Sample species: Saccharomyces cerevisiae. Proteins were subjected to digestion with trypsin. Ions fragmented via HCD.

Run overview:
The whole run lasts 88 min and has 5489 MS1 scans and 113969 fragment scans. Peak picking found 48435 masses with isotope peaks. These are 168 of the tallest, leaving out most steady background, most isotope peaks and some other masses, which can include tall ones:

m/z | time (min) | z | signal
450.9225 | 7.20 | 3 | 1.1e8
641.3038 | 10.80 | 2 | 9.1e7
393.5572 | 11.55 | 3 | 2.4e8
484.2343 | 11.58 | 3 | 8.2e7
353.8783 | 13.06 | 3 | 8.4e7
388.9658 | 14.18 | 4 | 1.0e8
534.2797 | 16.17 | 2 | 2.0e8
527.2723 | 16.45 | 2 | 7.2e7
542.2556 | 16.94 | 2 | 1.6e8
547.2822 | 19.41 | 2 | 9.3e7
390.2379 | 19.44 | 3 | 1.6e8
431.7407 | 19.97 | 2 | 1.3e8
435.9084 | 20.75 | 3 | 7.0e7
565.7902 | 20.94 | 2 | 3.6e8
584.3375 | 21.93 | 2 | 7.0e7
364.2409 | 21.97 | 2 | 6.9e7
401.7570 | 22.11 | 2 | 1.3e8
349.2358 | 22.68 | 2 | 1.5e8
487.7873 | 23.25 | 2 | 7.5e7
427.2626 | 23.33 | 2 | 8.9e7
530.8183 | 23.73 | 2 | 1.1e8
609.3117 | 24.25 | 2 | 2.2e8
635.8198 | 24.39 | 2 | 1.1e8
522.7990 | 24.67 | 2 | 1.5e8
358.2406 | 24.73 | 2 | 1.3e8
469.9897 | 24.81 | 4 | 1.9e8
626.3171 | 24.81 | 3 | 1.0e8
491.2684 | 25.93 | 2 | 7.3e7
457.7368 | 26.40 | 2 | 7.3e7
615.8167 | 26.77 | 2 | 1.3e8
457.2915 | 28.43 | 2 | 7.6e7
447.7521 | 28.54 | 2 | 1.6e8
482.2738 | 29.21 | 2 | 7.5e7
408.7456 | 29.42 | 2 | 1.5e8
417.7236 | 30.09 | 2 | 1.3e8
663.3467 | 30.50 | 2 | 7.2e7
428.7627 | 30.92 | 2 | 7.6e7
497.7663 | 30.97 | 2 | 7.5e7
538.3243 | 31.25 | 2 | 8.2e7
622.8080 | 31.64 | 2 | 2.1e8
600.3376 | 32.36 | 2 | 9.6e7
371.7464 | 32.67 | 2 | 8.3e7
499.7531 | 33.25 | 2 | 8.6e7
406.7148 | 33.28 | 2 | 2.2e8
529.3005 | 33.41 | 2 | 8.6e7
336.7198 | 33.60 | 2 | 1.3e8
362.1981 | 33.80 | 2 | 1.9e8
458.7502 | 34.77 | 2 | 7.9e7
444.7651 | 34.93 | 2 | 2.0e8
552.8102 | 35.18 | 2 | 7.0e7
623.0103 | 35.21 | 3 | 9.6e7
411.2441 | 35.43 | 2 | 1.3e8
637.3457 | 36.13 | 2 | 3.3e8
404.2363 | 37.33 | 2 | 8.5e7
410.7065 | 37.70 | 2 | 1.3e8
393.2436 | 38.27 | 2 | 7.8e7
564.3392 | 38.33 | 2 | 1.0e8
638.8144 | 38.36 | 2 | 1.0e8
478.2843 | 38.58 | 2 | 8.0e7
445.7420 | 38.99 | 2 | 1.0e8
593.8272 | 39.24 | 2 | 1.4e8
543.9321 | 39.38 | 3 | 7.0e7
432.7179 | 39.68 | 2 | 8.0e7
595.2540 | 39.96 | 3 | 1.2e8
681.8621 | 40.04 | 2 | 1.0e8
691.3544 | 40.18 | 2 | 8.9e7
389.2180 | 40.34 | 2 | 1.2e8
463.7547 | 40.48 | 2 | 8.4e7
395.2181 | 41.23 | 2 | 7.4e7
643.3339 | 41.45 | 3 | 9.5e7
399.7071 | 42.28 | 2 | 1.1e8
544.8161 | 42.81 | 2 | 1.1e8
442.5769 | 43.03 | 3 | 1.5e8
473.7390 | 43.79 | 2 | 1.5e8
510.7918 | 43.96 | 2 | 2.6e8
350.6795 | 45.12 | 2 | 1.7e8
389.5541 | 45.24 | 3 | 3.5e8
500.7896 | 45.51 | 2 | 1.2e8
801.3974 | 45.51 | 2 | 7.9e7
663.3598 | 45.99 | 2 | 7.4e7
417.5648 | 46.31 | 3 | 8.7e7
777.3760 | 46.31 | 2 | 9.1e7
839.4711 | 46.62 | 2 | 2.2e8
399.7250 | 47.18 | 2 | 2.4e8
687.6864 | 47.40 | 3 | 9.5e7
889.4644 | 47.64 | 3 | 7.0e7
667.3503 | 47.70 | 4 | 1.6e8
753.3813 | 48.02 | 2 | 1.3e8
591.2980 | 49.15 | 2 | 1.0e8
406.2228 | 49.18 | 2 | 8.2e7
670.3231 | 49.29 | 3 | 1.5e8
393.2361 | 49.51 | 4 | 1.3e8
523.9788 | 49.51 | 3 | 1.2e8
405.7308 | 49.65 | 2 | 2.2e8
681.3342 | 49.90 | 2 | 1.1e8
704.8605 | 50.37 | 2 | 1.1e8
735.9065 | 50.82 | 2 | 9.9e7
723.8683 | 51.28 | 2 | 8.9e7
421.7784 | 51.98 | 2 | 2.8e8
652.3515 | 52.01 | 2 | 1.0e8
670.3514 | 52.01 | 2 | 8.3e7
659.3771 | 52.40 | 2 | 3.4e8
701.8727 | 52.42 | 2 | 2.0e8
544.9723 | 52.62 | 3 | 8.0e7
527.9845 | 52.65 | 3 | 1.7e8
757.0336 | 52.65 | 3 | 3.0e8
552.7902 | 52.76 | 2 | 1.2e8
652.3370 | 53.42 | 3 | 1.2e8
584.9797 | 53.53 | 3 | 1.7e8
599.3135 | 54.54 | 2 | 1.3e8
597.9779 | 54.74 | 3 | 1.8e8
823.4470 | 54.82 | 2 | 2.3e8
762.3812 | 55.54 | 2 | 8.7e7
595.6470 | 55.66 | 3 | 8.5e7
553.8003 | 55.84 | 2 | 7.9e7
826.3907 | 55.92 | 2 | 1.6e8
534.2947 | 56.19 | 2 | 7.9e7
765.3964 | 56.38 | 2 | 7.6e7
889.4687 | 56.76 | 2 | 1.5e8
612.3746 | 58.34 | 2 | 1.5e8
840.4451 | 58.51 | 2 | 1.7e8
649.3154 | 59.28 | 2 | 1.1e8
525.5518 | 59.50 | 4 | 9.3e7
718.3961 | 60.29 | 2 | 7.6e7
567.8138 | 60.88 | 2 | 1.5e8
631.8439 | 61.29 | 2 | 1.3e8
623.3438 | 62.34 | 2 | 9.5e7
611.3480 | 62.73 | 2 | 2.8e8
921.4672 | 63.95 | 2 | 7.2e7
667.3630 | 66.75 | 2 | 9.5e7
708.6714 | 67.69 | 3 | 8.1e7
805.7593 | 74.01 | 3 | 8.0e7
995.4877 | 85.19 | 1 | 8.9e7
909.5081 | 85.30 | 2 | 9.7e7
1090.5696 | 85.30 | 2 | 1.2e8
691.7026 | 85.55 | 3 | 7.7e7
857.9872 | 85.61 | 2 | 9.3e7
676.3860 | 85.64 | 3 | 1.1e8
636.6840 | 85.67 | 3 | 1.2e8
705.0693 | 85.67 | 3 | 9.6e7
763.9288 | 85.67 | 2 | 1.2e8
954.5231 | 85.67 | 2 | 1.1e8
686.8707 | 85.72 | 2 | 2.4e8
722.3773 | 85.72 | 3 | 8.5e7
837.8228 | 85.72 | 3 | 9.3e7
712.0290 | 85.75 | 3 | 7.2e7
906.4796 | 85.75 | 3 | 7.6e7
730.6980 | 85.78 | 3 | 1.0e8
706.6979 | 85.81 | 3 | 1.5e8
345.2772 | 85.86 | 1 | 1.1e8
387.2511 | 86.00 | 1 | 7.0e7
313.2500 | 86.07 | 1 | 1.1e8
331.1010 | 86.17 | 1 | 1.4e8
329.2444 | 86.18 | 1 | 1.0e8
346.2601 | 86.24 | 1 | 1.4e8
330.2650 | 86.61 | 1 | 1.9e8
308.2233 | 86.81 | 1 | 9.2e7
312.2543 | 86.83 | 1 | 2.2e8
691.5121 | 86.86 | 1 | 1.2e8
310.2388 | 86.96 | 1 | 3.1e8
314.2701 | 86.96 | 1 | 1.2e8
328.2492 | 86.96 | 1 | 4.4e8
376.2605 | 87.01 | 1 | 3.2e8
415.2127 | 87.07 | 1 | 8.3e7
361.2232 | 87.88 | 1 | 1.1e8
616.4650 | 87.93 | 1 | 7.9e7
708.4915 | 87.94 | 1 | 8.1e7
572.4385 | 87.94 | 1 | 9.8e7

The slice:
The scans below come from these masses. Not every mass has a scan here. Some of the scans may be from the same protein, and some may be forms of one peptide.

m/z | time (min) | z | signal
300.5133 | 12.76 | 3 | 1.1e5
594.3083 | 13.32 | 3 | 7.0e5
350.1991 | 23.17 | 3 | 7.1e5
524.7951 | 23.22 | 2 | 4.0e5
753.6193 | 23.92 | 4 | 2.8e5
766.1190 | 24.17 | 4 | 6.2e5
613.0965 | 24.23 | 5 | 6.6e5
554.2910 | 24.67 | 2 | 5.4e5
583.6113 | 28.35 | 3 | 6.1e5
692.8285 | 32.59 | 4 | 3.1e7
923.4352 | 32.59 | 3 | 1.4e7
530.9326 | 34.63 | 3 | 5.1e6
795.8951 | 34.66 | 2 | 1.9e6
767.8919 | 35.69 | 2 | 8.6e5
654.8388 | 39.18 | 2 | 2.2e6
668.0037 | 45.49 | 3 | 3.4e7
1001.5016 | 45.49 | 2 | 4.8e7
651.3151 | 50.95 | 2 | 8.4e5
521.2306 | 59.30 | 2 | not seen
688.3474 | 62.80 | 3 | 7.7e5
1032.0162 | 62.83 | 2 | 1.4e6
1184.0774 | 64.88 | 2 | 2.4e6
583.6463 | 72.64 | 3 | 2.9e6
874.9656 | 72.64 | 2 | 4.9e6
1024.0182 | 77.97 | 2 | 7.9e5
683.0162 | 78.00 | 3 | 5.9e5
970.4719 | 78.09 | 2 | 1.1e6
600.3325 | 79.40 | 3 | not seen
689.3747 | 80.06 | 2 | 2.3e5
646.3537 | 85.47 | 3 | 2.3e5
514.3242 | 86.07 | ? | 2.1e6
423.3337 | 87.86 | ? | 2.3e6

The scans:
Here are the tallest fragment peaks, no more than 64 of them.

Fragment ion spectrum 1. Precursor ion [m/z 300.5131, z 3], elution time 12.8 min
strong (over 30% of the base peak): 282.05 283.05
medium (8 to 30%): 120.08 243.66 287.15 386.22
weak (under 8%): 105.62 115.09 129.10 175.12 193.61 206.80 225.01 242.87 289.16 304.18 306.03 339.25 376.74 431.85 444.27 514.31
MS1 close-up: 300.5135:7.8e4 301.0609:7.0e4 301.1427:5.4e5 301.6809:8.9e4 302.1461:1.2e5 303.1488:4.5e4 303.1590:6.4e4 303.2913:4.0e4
First choice: FRPLPNR (firm)
From: Dihydrofolate reductase (DFR1, P07807)
Assigned peaks: 120.08 (Imm-F), 175.12 (y_1), 193.61 (y_3(2+)), 287.15 (b_2-NH3), 289.16 (y_2), 304.18 (b_2), 376.74 (y_6(2+)), 386.22 (y_3), 514.31 (b_4)

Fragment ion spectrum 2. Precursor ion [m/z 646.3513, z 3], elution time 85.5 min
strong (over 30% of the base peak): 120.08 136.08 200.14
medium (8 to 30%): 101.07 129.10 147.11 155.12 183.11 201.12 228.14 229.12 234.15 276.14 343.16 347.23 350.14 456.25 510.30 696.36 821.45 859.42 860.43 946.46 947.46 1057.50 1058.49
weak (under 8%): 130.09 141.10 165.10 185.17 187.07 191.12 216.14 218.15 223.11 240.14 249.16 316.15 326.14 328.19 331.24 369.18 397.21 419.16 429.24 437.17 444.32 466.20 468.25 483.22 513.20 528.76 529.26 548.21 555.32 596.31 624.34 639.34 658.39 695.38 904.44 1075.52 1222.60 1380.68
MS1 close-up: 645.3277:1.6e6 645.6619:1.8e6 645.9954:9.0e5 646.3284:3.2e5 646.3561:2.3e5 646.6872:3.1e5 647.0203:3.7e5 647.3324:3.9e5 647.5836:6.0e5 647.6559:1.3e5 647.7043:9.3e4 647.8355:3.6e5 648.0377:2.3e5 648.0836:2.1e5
First choice: AGHGLGTYFLVYEALVAR (tentative)
From: Carrier protein YMC2, mitochondrial (YMC2, P38087), if the peptide is right
Assigned peaks: 101.07 (a_2), 120.08 (Imm-F), 136.08 (Imm-Y), 228.14 (internal GLG), 658.39 (y_6), 821.45 (y_7), 904.44 (b_9)

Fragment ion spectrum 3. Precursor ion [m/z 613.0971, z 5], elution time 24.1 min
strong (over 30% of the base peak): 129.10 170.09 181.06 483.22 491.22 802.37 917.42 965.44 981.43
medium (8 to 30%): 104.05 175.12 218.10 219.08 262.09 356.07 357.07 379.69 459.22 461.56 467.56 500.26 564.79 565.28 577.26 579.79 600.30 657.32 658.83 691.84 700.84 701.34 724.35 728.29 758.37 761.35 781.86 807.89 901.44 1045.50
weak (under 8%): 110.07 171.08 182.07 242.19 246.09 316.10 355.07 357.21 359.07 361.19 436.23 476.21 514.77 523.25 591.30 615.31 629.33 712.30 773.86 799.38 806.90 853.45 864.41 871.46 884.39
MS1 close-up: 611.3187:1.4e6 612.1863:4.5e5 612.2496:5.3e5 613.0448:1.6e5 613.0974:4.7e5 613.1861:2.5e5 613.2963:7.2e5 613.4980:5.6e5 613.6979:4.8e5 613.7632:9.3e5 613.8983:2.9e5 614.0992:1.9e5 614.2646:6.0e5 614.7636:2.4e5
First choice: HRTPHEIQEANSVDMSALKDPQTDADR (firm)
From: Cytochrome b-c1 complex subunit Rieske, mitochondrial (RIP1, P08067)
Assigned peaks: 104.05 (Imm-M), 110.07 (Imm-H), 175.12 (y_1), 219.08 (internal MS), 242.19 (internal LK), 361.19 (y_3), 379.69 (b_6(2+)), 436.23 (b_7(2+)), 467.56 (b_12(3+)), 476.21 (y_4), 500.26 (b_8(2+)), 523.25 (y_9(2+)), 564.79 (b_9(2+)), 577.26 (y_5), 579.79 (y_10(2+)), 591.30 (b_10-H2O(2+)), 600.30 (b_10(2+)), 615.31 (y_11(2+)), 629.33 (b_5), 657.32 (b_11(2+)), 658.83 (y_12(2+)), 691.84 (b_12-H2O(2+)), 700.84 (b_12(2+)), 701.34 (b_12(2+) isotope), 724.35 (y_13(2+)), 758.37 (b_6), 781.86 (y_14(2+)), 799.38 (b_14-NH3(2+)), 802.37 (y_7), 807.89 (b_14(2+)), 853.45 (b_7-H2O), 864.41 (b_15-H2O(2+)), 871.46 (b_7), 917.42 (y_8), 1045.50 (y_9)

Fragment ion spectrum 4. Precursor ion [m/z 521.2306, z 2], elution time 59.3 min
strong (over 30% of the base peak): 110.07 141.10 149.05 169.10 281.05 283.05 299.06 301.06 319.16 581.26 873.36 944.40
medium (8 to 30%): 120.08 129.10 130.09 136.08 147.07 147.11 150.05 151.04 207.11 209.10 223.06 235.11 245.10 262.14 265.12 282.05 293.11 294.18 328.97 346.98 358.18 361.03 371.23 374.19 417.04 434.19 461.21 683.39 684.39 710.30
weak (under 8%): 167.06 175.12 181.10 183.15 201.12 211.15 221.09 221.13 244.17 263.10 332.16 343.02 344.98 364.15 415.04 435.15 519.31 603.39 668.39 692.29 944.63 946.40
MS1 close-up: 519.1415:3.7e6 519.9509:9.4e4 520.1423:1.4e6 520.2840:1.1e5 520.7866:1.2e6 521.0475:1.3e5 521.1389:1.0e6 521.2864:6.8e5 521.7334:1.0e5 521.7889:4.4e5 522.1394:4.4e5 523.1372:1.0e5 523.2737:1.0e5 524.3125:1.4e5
First choice: PAYEFDGDK (firm)
From: Cytochrome b-c1 complex subunit Rieske, mitochondrial (RIP1, P08067)
Assigned peaks: 120.08 (Imm-F), 129.10 (y_1-H2O), 130.09 (y_1-NH3), 136.08 (Imm-Y), 141.10 (a_2), 147.11 (y_1), 169.10 (b_2), 207.11 (internal AY-CO), 235.11 (internal AY), 262.14 (y_2), 263.10 (internal FD), 265.12 (internal YE-CO), 293.11 (internal YE), 319.16 (y_3), 332.16 (b_3), 364.15 (internal AYE), 434.19 (y_4), 461.21 (b_4), 581.26 (y_5), 692.29 (y_6-H2O), 710.30 (y_6), 873.36 (y_7), 944.40 (y_8)

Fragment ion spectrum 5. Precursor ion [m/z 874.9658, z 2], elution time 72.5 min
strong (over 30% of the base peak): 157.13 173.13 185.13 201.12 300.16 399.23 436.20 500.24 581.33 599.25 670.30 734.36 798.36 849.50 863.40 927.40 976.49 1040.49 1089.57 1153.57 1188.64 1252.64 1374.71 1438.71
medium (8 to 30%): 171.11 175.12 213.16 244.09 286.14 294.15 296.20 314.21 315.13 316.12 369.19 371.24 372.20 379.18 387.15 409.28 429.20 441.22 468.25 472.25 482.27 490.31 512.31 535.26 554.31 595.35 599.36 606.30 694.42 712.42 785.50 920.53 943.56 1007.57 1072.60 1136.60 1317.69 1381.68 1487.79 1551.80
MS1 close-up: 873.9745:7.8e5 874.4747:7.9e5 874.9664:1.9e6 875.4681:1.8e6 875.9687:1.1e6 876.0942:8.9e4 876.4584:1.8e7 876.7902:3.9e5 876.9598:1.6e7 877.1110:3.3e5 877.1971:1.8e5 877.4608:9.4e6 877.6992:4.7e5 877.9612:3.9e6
First choice: AIEDAIESAPVVLFM[Oxidation]K (good)
From: Monothiol glutaredoxin-5, mitochondrial (GRX5, Q02784)
Assigned peaks: 157.13 (a_2), 185.13 (b_2), 294.15 (y_2), 429.20 (b_4), 441.22 (y_3), 490.31 (y_4-CH4SO), 500.24 (b_5), 554.31 (y_4), 785.50 (y_7-CH4SO), 849.50 (y_7), 920.53 (y_8), 943.56 (y_9-CH4SO), 1007.57 (y_9), 1136.60 (y_10)

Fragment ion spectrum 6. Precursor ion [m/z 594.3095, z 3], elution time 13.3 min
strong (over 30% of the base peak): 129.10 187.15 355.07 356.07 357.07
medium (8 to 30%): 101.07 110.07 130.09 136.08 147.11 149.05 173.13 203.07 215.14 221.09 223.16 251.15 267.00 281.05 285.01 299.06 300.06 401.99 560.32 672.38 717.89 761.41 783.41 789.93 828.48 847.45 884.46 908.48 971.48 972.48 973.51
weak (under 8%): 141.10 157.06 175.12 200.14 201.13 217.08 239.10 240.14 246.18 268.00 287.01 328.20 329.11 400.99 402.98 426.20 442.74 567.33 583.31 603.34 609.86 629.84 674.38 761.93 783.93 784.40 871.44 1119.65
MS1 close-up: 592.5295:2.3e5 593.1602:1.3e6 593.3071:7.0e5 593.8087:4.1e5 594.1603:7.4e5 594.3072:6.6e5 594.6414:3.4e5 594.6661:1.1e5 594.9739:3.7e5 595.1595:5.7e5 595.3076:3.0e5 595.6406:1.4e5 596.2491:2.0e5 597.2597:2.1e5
First choice: SN[Deamidated]GSSEVYKPKEEVVK (firm)
From: Small ribosomal subunit protein uS11m (MRPS18, P42847)
Assigned peaks: 129.10 (y_1-H2O), 130.09 (y_1-NH3), 136.08 (Imm-Y), 147.11 (y_1), 173.13 (y_3(2+)), 203.07 (b_2), 246.18 (y_2), 329.11 (b_4-H2O), 560.32 (y_9(2+)), 603.34 (y_5), 609.86 (y_10(2+)), 674.38 (y_11(2+)), 717.89 (y_12(2+)), 761.41 (y_13(2+)), 789.93 (y_14(2+)), 828.48 (y_7), 847.45 (y_15(2+)), 1119.65 (y_9)

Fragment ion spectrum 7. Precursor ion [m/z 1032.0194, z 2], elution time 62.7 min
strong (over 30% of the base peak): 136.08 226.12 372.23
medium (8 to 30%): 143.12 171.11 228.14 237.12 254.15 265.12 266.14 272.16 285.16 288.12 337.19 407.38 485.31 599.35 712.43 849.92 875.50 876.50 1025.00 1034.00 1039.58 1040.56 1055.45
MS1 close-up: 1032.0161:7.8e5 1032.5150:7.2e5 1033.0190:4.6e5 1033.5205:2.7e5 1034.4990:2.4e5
First choice: GLTYNDTM[Oxidation]LYYLNLPQK (good)
From: Small ribosomal subunit protein uS11m (MRPS18, P42847)
Assigned peaks: 136.08 (Imm-Y), 143.12 (a_2), 171.11 (b_2), 226.12 (internal PQ), 237.12 (internal TY-CO), 254.15 (b_3-H2O), 265.12 (internal TY), 272.16 (b_3), 372.23 (y_3), 485.31 (y_4), 599.35 (y_5), 712.43 (y_6), 875.50 (y_7)

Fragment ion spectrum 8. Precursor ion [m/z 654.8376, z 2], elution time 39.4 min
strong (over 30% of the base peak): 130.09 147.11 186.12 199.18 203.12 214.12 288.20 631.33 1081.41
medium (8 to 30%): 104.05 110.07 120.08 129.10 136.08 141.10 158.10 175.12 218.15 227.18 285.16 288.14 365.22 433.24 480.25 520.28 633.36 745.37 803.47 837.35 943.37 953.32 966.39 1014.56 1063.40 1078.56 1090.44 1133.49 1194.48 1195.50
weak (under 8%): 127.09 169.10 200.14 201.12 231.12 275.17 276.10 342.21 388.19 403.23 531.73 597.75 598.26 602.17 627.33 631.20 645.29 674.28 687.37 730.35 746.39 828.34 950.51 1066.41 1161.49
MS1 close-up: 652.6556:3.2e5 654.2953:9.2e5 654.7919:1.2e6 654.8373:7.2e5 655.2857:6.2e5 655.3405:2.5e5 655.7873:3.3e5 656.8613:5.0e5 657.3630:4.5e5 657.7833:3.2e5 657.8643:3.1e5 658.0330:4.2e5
First choice: MVGAM[Oxidation]GLLSSAGAK (firm)
From: Cytochrome b-c1 complex subunit Rieske, mitochondrial (RIP1, P08067)
Assigned peaks: 104.05 (Imm-M), 129.10 (y_1-H2O), 130.09 (y_1-NH3), 147.11 (y_1), 200.14 (y_2-H2O), 201.12 (y_2-NH3), 203.12 (a_2), 218.15 (y_2), 231.12 (b_2), 275.17 (y_3), 276.10 (internal GAM[Oxidation]), 288.14 (b_3), 433.24 (y_5), 520.28 (y_6), 633.36 (y_7), 803.47 (y_9), 950.51 (y_10), 1014.56 (y_12-CH4SO), 1078.56 (y_12)

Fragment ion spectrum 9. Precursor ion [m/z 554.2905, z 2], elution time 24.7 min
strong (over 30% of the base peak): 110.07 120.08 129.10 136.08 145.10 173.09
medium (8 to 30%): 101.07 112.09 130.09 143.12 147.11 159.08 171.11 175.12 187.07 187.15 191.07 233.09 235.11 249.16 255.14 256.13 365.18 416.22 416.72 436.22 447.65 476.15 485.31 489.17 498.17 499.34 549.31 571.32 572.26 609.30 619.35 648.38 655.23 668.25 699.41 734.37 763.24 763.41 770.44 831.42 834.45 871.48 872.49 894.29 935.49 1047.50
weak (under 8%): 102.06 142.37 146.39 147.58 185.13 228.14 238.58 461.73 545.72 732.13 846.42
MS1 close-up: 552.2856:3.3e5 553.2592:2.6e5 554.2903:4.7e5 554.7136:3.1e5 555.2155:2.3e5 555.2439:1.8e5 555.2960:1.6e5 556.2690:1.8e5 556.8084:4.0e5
First choice: TATADVLAM[Oxidation]AK (firm)
From: Cytochrome b-c1 complex subunit Rieske, mitochondrial (RIP1, P08067)
Assigned peaks: 129.10 (y_1-H2O), 130.09 (y_1-NH3), 145.10 (a_2), 147.11 (y_1), 173.09 (b_2), 256.13 (b_3-H2O), 365.18 (y_3), 436.22 (y_4), 485.31 (y_5-CH4SO), 549.31 (y_5), 648.38 (y_6), 699.41 (y_7-CH4SO), 763.41 (y_7), 834.45 (y_8), 935.49 (y_9)

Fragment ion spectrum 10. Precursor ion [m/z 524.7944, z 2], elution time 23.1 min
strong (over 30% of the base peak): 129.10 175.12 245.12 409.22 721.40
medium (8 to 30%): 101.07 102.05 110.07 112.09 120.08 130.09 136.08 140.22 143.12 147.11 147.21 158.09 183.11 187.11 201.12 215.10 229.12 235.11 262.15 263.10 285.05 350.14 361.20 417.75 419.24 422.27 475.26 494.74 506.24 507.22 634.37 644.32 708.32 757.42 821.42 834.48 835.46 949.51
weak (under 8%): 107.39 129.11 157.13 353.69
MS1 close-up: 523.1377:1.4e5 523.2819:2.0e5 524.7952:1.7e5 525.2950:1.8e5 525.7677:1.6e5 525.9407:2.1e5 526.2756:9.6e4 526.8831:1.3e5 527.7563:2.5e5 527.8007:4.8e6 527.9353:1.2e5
First choice: VDLSSKPFR (firm)
From: Thioredoxin reductase 2, mitochondrial (TRR2, P38816)
Assigned peaks: 112.09 (Imm-R-NH3), 120.08 (Imm-F), 129.11 (Imm-R), 158.09 (y_1-NH3), 175.12 (y_1), 187.11 (a_2), 215.10 (b_2), 361.20 (y_6(2+)), 417.75 (y_7(2+)), 419.24 (y_3), 475.26 (y_8(2+)), 634.37 (y_5), 721.40 (y_6), 834.48 (y_7), 949.51 (y_8)

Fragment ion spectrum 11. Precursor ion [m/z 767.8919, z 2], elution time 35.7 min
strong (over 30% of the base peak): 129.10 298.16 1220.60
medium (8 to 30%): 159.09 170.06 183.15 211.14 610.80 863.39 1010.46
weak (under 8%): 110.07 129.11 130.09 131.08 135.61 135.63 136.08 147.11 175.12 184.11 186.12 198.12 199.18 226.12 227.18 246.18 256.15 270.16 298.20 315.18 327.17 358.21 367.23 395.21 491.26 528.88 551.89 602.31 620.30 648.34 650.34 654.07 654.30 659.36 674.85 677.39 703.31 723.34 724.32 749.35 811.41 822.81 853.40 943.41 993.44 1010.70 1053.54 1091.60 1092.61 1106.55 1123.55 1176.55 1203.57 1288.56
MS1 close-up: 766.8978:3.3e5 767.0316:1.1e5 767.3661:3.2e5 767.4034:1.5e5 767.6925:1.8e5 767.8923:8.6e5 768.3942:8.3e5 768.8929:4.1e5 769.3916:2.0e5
First choice: WKPIFNEETTNR (firm)
From: Rhomboid protein 1, mitochondrial (PCP1, P53259)
Assigned peaks: 129.11 (Imm-R), 159.09 (Imm-W), 175.12 (y_1), 183.15 (internal PI-CO), 211.14 (internal PI), 298.16 (b_2-NH3), 315.18 (b_2), 358.21 (internal PIF), 395.21 (b_3-NH3), 491.26 (y_4), 610.80 (y_10(2+)), 620.30 (y_5), 674.85 (y_11(2+)), 749.35 (y_6), 863.39 (y_7), 993.44 (y_8-NH3), 1010.46 (y_8), 1123.55 (y_9), 1203.57 (y_10-NH3), 1220.60 (y_10)

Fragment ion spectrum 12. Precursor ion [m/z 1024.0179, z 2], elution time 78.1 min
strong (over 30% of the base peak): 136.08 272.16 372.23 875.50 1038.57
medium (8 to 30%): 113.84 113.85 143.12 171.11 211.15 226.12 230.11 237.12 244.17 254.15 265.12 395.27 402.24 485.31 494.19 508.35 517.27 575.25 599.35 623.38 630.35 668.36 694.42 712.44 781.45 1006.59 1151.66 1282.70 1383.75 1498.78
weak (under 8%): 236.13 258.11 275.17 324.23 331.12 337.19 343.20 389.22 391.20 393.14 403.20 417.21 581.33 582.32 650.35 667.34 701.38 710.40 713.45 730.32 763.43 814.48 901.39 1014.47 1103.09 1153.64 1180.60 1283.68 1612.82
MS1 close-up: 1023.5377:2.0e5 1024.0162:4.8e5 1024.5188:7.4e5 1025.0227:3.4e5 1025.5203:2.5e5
Compared with scan 7, this peptide measures about 16.00 Da lighter. The peaks in common include that scan's b_2, b_3, y_3, y_4, y_5, y_6 and y_7.
First choice: GLTYNDTMLYYLNLPQK (firm)
From: Small ribosomal subunit protein uS11m (MRPS18, P42847)
Assigned peaks: 136.08 (Imm-Y), 143.12 (a_2), 171.11 (b_2), 211.15 (internal LP), 226.12 (internal PQ), 237.12 (internal TY-CO), 244.17 (a_3), 254.15 (b_3-H2O), 265.12 (internal TY), 272.16 (b_3), 275.17 (y_2), 331.12 (internal NDT), 372.23 (y_3), 391.20 (internal YLN), 393.14 (internal YND), 417.21 (b_4-H2O), 485.31 (y_4), 494.19 (internal TYND), 582.32 (y_5-NH3), 599.35 (y_5), 712.44 (y_6), 875.50 (y_7), 1038.57 (y_8), 1151.66 (y_9), 1282.70 (y_10), 1383.75 (y_11), 1498.78 (y_12), 1612.82 (y_13)

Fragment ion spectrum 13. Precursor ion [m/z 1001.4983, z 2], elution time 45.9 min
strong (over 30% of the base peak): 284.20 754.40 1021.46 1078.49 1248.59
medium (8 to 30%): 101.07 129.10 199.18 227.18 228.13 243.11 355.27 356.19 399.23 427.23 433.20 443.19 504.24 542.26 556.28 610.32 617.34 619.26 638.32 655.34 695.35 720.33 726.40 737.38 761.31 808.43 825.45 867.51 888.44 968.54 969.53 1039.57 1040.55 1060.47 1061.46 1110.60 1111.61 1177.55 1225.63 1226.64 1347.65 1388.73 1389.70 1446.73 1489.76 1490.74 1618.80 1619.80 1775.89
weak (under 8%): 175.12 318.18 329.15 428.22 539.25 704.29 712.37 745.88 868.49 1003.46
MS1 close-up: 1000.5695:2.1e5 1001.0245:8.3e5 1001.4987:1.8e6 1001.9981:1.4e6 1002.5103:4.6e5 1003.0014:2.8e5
First choice: NDVPFGFDQNLQGAPINR (good)
From: SED5-binding protein 2 (SFB2, P53953)
Assigned peaks: 101.07 (Imm-Q), 175.12 (y_1), 329.15 (b_3), 610.32 (y_6-NH3), 868.49 (y_8), 1110.60 (y_10), 1111.61 (y_10 isotope), 1225.63 (y_11), 1226.64 (y_11 isotope)

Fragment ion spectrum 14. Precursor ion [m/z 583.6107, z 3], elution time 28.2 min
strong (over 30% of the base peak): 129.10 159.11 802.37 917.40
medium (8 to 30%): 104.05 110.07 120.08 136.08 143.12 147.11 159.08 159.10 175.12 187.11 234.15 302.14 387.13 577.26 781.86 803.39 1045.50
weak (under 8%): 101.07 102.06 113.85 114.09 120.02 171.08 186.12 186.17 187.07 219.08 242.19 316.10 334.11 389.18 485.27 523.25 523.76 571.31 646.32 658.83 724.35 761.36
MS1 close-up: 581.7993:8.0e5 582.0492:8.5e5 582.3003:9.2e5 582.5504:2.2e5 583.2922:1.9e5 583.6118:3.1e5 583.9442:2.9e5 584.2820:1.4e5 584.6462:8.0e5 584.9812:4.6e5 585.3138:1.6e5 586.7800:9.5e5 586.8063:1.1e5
Compared with scan 3, this peptide measures about 1312.64 Da lighter. The peaks in common include that scan's y_5, y_7, y_8, y_9, y_9(2+), y_12(2+), y_13(2+) and y_14(2+).
First choice: SVDMSALKDPQTDADR (firm)
From: Cytochrome b-c1 complex subunit Rieske, mitochondrial (RIP1, P08067)
Assigned peaks: 101.07 (Imm-Q), 104.05 (Imm-M), 159.08 (internal SA), 159.11 (a_2), 175.12 (y_1), 187.07 (internal DA), 187.11 (b_2), 219.08 (internal MS), 242.19 (internal LK), 302.14 (b_3), 316.10 (internal DMS-H2O), 334.11 (internal DMS), 523.25 (y_9(2+)), 577.26 (y_5), 658.83 (y_12(2+)), 724.35 (y_13(2+)), 781.86 (y_14(2+)), 802.37 (y_7), 917.40 (y_8), 1045.50 (y_9)

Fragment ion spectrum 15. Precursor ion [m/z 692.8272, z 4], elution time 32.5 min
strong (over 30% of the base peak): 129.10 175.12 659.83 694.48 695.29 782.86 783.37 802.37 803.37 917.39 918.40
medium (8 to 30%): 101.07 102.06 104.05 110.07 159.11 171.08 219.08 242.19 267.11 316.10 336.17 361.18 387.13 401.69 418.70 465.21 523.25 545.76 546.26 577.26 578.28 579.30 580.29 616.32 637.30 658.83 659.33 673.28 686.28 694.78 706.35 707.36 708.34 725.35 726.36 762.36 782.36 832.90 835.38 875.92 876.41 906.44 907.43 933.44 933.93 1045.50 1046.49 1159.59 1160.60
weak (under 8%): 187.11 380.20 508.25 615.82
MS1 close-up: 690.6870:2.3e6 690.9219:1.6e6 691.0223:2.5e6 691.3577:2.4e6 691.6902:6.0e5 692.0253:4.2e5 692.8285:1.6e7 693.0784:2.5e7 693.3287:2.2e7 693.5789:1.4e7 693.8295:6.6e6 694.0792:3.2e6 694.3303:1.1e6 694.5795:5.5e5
Relative to scan 3, this peptide measures about 293.17 Da lighter. Shared peaks include scan 3's y_1, y_3, y_5, y_7, y_8, y_9, y_9(2+) and y_12(2+). Shifted by that mass: that scan's b_5 to 336.17 (b_3 here), b_6 to 465.21 (b_4 here), b_7 to 578.28 (b_5 here).
First choice: TPHEIQEANSVDMSALKDPQTDADR (firm)
From: Cytochrome b-c1 complex subunit Rieske, mitochondrial (RIP1, P08067)
Assigned peaks: 101.07 (Imm-Q), 102.06 (Imm-E), 104.05 (Imm-M), 110.07 (Imm-H), 175.12 (y_1), 336.17 (b_3), 361.18 (y_3), 380.20 (internal HEI), 401.69 (y_7(2+)), 465.21 (b_4), 508.25 (internal HEIQ), 523.25 (y_9(2+)), 577.26 (y_5), 578.28 (b_5), 658.83 (y_12(2+)), 706.35 (b_6), 802.37 (y_7), 803.37 (b_22(3+)), 835.38 (b_7), 906.44 (b_8), 917.39 (y_8), 1045.50 (y_9), 1046.49 (y_9 isotope)

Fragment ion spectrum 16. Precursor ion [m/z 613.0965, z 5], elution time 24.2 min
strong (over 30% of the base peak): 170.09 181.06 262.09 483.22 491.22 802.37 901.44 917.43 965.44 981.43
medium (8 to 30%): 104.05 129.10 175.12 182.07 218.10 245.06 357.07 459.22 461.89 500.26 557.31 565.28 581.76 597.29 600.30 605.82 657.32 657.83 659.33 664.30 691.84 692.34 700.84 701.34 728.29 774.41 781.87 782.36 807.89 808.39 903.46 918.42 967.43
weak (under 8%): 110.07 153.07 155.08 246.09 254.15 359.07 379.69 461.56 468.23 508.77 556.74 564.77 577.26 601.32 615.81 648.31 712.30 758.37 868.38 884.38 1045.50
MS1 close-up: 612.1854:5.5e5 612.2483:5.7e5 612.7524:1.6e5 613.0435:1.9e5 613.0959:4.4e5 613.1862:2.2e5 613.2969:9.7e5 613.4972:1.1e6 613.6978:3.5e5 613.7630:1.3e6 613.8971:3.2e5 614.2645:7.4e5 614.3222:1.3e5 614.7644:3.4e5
Same precursor as scan 3 and at about the same time. The peaks in common include scan 3's b_11(2+), b_12(2+), b_14(2+), y_1, y_5, y_7, y_9 and y_14(2+).
First choice: HRTPHEIQEANSVDMSALKDPQTDADR (good)
From: Cytochrome b-c1 complex subunit Rieske, mitochondrial (RIP1, P08067)
Assigned peaks: 104.05 (Imm-M), 110.07 (Imm-H), 175.12 (y_1), 379.69 (b_6(2+)), 483.22 (y_13(3+)), 500.26 (b_8(2+)), 577.26 (y_5), 600.30 (b_10(2+)), 648.31 (b_11-H2O(2+)), 657.32 (b_11(2+)), 657.83 (b_11(2+) isotope), 691.84 (b_12-H2O(2+)), 692.34 (b_12-NH3(2+)), 700.84 (b_12(2+)), 701.34 (b_12(2+) isotope), 758.37 (b_6), 781.87 (y_14(2+)), 802.37 (y_7), 807.89 (b_14(2+)), 808.39 (b_14(2+) isotope), 1045.50 (y_9)

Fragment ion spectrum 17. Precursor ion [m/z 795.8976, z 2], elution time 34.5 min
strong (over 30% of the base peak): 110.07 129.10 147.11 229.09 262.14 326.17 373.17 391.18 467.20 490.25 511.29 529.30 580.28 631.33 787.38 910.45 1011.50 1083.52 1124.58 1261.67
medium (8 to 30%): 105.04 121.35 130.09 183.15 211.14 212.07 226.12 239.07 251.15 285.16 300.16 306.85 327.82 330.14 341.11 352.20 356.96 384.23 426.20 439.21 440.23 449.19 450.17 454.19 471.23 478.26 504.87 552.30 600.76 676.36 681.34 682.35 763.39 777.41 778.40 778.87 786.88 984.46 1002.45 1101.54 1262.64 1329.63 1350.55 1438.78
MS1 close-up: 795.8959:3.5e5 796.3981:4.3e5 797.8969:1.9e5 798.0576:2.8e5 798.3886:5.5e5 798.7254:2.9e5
First choice: NNTHLTFSSVVEDK (firm)
From: Small ribosomal subunit protein uS11m (MRPS18, P42847)
Assigned peaks: 110.07 (Imm-H), 129.10 (y_1-H2O), 130.09 (y_1-NH3), 147.11 (y_1), 212.07 (b_2-NH3), 229.09 (b_2), 251.15 (internal HL), 262.14 (y_2), 330.14 (b_3), 352.20 (internal THL), 373.17 (y_3-H2O), 391.18 (y_3), 439.21 (a_4), 449.19 (b_4-H2O), 450.17 (b_4-NH3), 467.20 (b_4), 490.25 (y_4), 580.28 (b_5), 631.33 (y_11(2+)), 676.36 (y_6), 681.34 (b_6), 763.39 (y_7), 786.88 (parent-H2O(2+)), 787.38 (parent-NH3(2+)), 910.45 (y_8), 984.46 (b_9-H2O), 1002.45 (b_9), 1011.50 (y_9), 1083.52 (b_10-H2O), 1101.54 (b_10), 1124.58 (y_10), 1329.63 (b_12)

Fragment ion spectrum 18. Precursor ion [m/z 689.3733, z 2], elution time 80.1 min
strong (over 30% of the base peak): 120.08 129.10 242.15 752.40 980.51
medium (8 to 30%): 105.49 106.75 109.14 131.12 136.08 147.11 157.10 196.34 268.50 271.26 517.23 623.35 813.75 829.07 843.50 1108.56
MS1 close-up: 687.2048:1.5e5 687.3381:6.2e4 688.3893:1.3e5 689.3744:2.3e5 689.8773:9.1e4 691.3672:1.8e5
First choice: GVLQDLEFSITR (good)
From: Mitochondrial inner membrane magnesium transporter MFM1 (MFM1, Q02783)
Assigned peaks: 120.08 (Imm-F), 129.10 (a_2), 157.10 (b_2), 242.15 (internal LQ), 623.35 (y_5), 752.40 (y_6), 980.51 (y_8), 1108.56 (y_9)

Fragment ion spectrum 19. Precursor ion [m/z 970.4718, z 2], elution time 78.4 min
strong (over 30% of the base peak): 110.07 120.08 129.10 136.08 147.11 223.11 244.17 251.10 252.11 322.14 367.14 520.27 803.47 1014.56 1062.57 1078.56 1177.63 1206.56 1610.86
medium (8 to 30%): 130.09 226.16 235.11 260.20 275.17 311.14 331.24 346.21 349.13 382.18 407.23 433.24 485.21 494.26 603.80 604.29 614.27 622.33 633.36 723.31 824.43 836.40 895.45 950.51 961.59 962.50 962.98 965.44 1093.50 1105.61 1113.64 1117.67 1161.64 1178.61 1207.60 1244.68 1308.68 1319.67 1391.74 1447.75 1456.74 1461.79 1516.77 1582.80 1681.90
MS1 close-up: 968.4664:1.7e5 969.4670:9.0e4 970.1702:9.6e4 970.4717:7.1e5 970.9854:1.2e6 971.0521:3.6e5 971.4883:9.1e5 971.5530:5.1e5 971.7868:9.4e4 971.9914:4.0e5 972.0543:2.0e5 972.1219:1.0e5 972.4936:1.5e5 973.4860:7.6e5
Compared with scan 8, this peptide measures about 631.27 Da heavier. Shared peaks include scan 8's y_1, y_3, y_5, y_6, y_7, y_9, y_10 and y_12.
First choice: SYAYFMVGAM[Oxidation]GLLSSAGAK (good)
From: Cytochrome b-c1 complex subunit Rieske, mitochondrial (RIP1, P08067)
Assigned peaks: 120.08 (Imm-F), 129.10 (y_1-H2O), 130.09 (y_1-NH3), 136.08 (Imm-Y), 147.11 (y_1), 223.11 (a_2), 251.10 (b_2), 275.17 (y_3), 322.14 (b_3), 346.21 (y_4), 382.18 (internal AYF), 433.24 (y_5), 485.21 (b_4), 520.27 (y_6), 614.27 (b_5-H2O), 633.36 (y_7), 803.47 (y_9), 950.51 (y_10), 1014.56 (y_12-CH4SO), 1078.56 (y_12), 1177.63 (y_13), 1244.68 (y_14-CH4SO), 1308.68 (y_14), 1391.74 (y_15-CH4SO)

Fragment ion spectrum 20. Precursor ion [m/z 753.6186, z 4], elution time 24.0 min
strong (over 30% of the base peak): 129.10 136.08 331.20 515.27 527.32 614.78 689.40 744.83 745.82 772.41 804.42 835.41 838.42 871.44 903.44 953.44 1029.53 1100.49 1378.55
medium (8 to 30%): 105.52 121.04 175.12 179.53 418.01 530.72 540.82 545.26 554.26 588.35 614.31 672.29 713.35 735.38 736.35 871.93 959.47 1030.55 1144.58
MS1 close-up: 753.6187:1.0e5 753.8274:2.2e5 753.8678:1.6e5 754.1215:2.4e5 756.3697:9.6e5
First choice: TPHEIQEANSVDM[Oxidation]SALKDPQTDADRVK (good)
From: Cytochrome b-c1 complex subunit Rieske, mitochondrial (RIP1, P08067)
Assigned peaks: 129.10 (y_1-H2O), 515.27 (y_9(2+)), 545.26 (b_10-H2O(2+)), 554.26 (b_10(2+)), 588.35 (y_5), 772.41 (y_14(2+)), 804.42 (y_7), 835.41 (b_7), 871.44 (y_16-CH4SO(2+)), 903.44 (y_16(2+)), 1029.53 (y_9), 1144.58 (y_10)

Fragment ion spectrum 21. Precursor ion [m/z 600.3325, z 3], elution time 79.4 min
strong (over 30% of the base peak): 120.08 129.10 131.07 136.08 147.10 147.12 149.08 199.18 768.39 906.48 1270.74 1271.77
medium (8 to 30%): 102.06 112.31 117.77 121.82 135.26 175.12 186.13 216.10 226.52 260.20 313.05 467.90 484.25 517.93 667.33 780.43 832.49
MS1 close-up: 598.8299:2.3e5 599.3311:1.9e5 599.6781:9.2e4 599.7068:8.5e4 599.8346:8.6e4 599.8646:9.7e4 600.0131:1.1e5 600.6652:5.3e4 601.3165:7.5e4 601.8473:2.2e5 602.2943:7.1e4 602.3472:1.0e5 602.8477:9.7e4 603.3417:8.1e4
First choice: not identified

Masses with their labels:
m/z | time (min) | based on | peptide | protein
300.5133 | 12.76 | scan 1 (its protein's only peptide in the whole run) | FRPLPNR | DFR1 (rests on one peptide)
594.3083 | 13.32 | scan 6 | SN[Deamidated]GSSEVYKPKEEVVK | MRPS18
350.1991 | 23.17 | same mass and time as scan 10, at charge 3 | VDLSSKPFR | TRR2
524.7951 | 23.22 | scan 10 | VDLSSKPFR | TRR2
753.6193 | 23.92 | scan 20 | TPHEIQEANSVDM[Oxidation]SALKDPQTDADRVK | RIP1
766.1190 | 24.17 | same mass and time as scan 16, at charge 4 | HRTPHEIQEANSVDMSALKDPQTDADR | RIP1
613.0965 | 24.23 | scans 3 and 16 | HRTPHEIQEANSVDMSALKDPQTDADR | RIP1
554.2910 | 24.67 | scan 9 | TATADVLAM[Oxidation]AK | RIP1
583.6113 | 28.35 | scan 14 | SVDMSALKDPQTDADR | RIP1
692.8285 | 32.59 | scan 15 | TPHEIQEANSVDMSALKDPQTDADR | RIP1
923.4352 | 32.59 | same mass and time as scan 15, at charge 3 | TPHEIQEANSVDMSALKDPQTDADR | RIP1
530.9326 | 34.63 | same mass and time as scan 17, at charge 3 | NNTHLTFSSVVEDK | MRPS18
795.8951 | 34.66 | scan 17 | NNTHLTFSSVVEDK | MRPS18
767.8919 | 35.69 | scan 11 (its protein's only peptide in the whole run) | WKPIFNEETTNR | PCP1 (rests on one peptide)
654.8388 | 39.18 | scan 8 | MVGAM[Oxidation]GLLSSAGAK | RIP1
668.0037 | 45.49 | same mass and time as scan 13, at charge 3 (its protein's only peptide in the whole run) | NDVPFGFDQNLQGAPINR | SFB2 (rests on one peptide)
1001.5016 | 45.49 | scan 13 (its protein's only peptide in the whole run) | NDVPFGFDQNLQGAPINR | SFB2 (rests on one peptide)
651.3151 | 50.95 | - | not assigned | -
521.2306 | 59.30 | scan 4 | PAYEFDGDK | RIP1
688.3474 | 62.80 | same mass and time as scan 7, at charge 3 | GLTYNDTM[Oxidation]LYYLNLPQK | MRPS18
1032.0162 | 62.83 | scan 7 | GLTYNDTM[Oxidation]LYYLNLPQK | MRPS18
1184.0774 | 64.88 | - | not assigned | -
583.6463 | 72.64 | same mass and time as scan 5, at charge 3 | AIEDAIESAPVVLFM[Oxidation]K | GRX5
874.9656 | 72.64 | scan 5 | AIEDAIESAPVVLFM[Oxidation]K | GRX5
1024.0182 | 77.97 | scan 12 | GLTYNDTMLYYLNLPQK | MRPS18
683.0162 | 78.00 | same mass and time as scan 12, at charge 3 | GLTYNDTMLYYLNLPQK | MRPS18
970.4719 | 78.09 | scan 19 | SYAYFMVGAM[Oxidation]GLLSSAGAK | RIP1
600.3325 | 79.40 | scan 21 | not assigned | -
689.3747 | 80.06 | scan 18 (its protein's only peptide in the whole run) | GVLQDLEFSITR | MFM1 (rests on one peptide)
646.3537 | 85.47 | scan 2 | AGHGLGTYFLVYEALVAR (uncertain) | YMC2, if the peptide is right
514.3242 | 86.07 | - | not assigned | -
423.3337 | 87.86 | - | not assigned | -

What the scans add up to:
- Scans 3, 4, 8, 9, 14, 15, 16, 19 and 20: 8 peptides of Cytochrome b-c1 complex subunit Rieske, mitochondrial (RIP1, P08067). These scans cover residues 54-72, 83-93, 120-148 and 203-211 of its 215 residues.
- Scans 6, 7, 12 and 17: 3 peptides of Small ribosomal subunit protein uS11m (MRPS18, P42847). These scans cover residues 60-75, 85-98 and 105-121 of its 217 residues.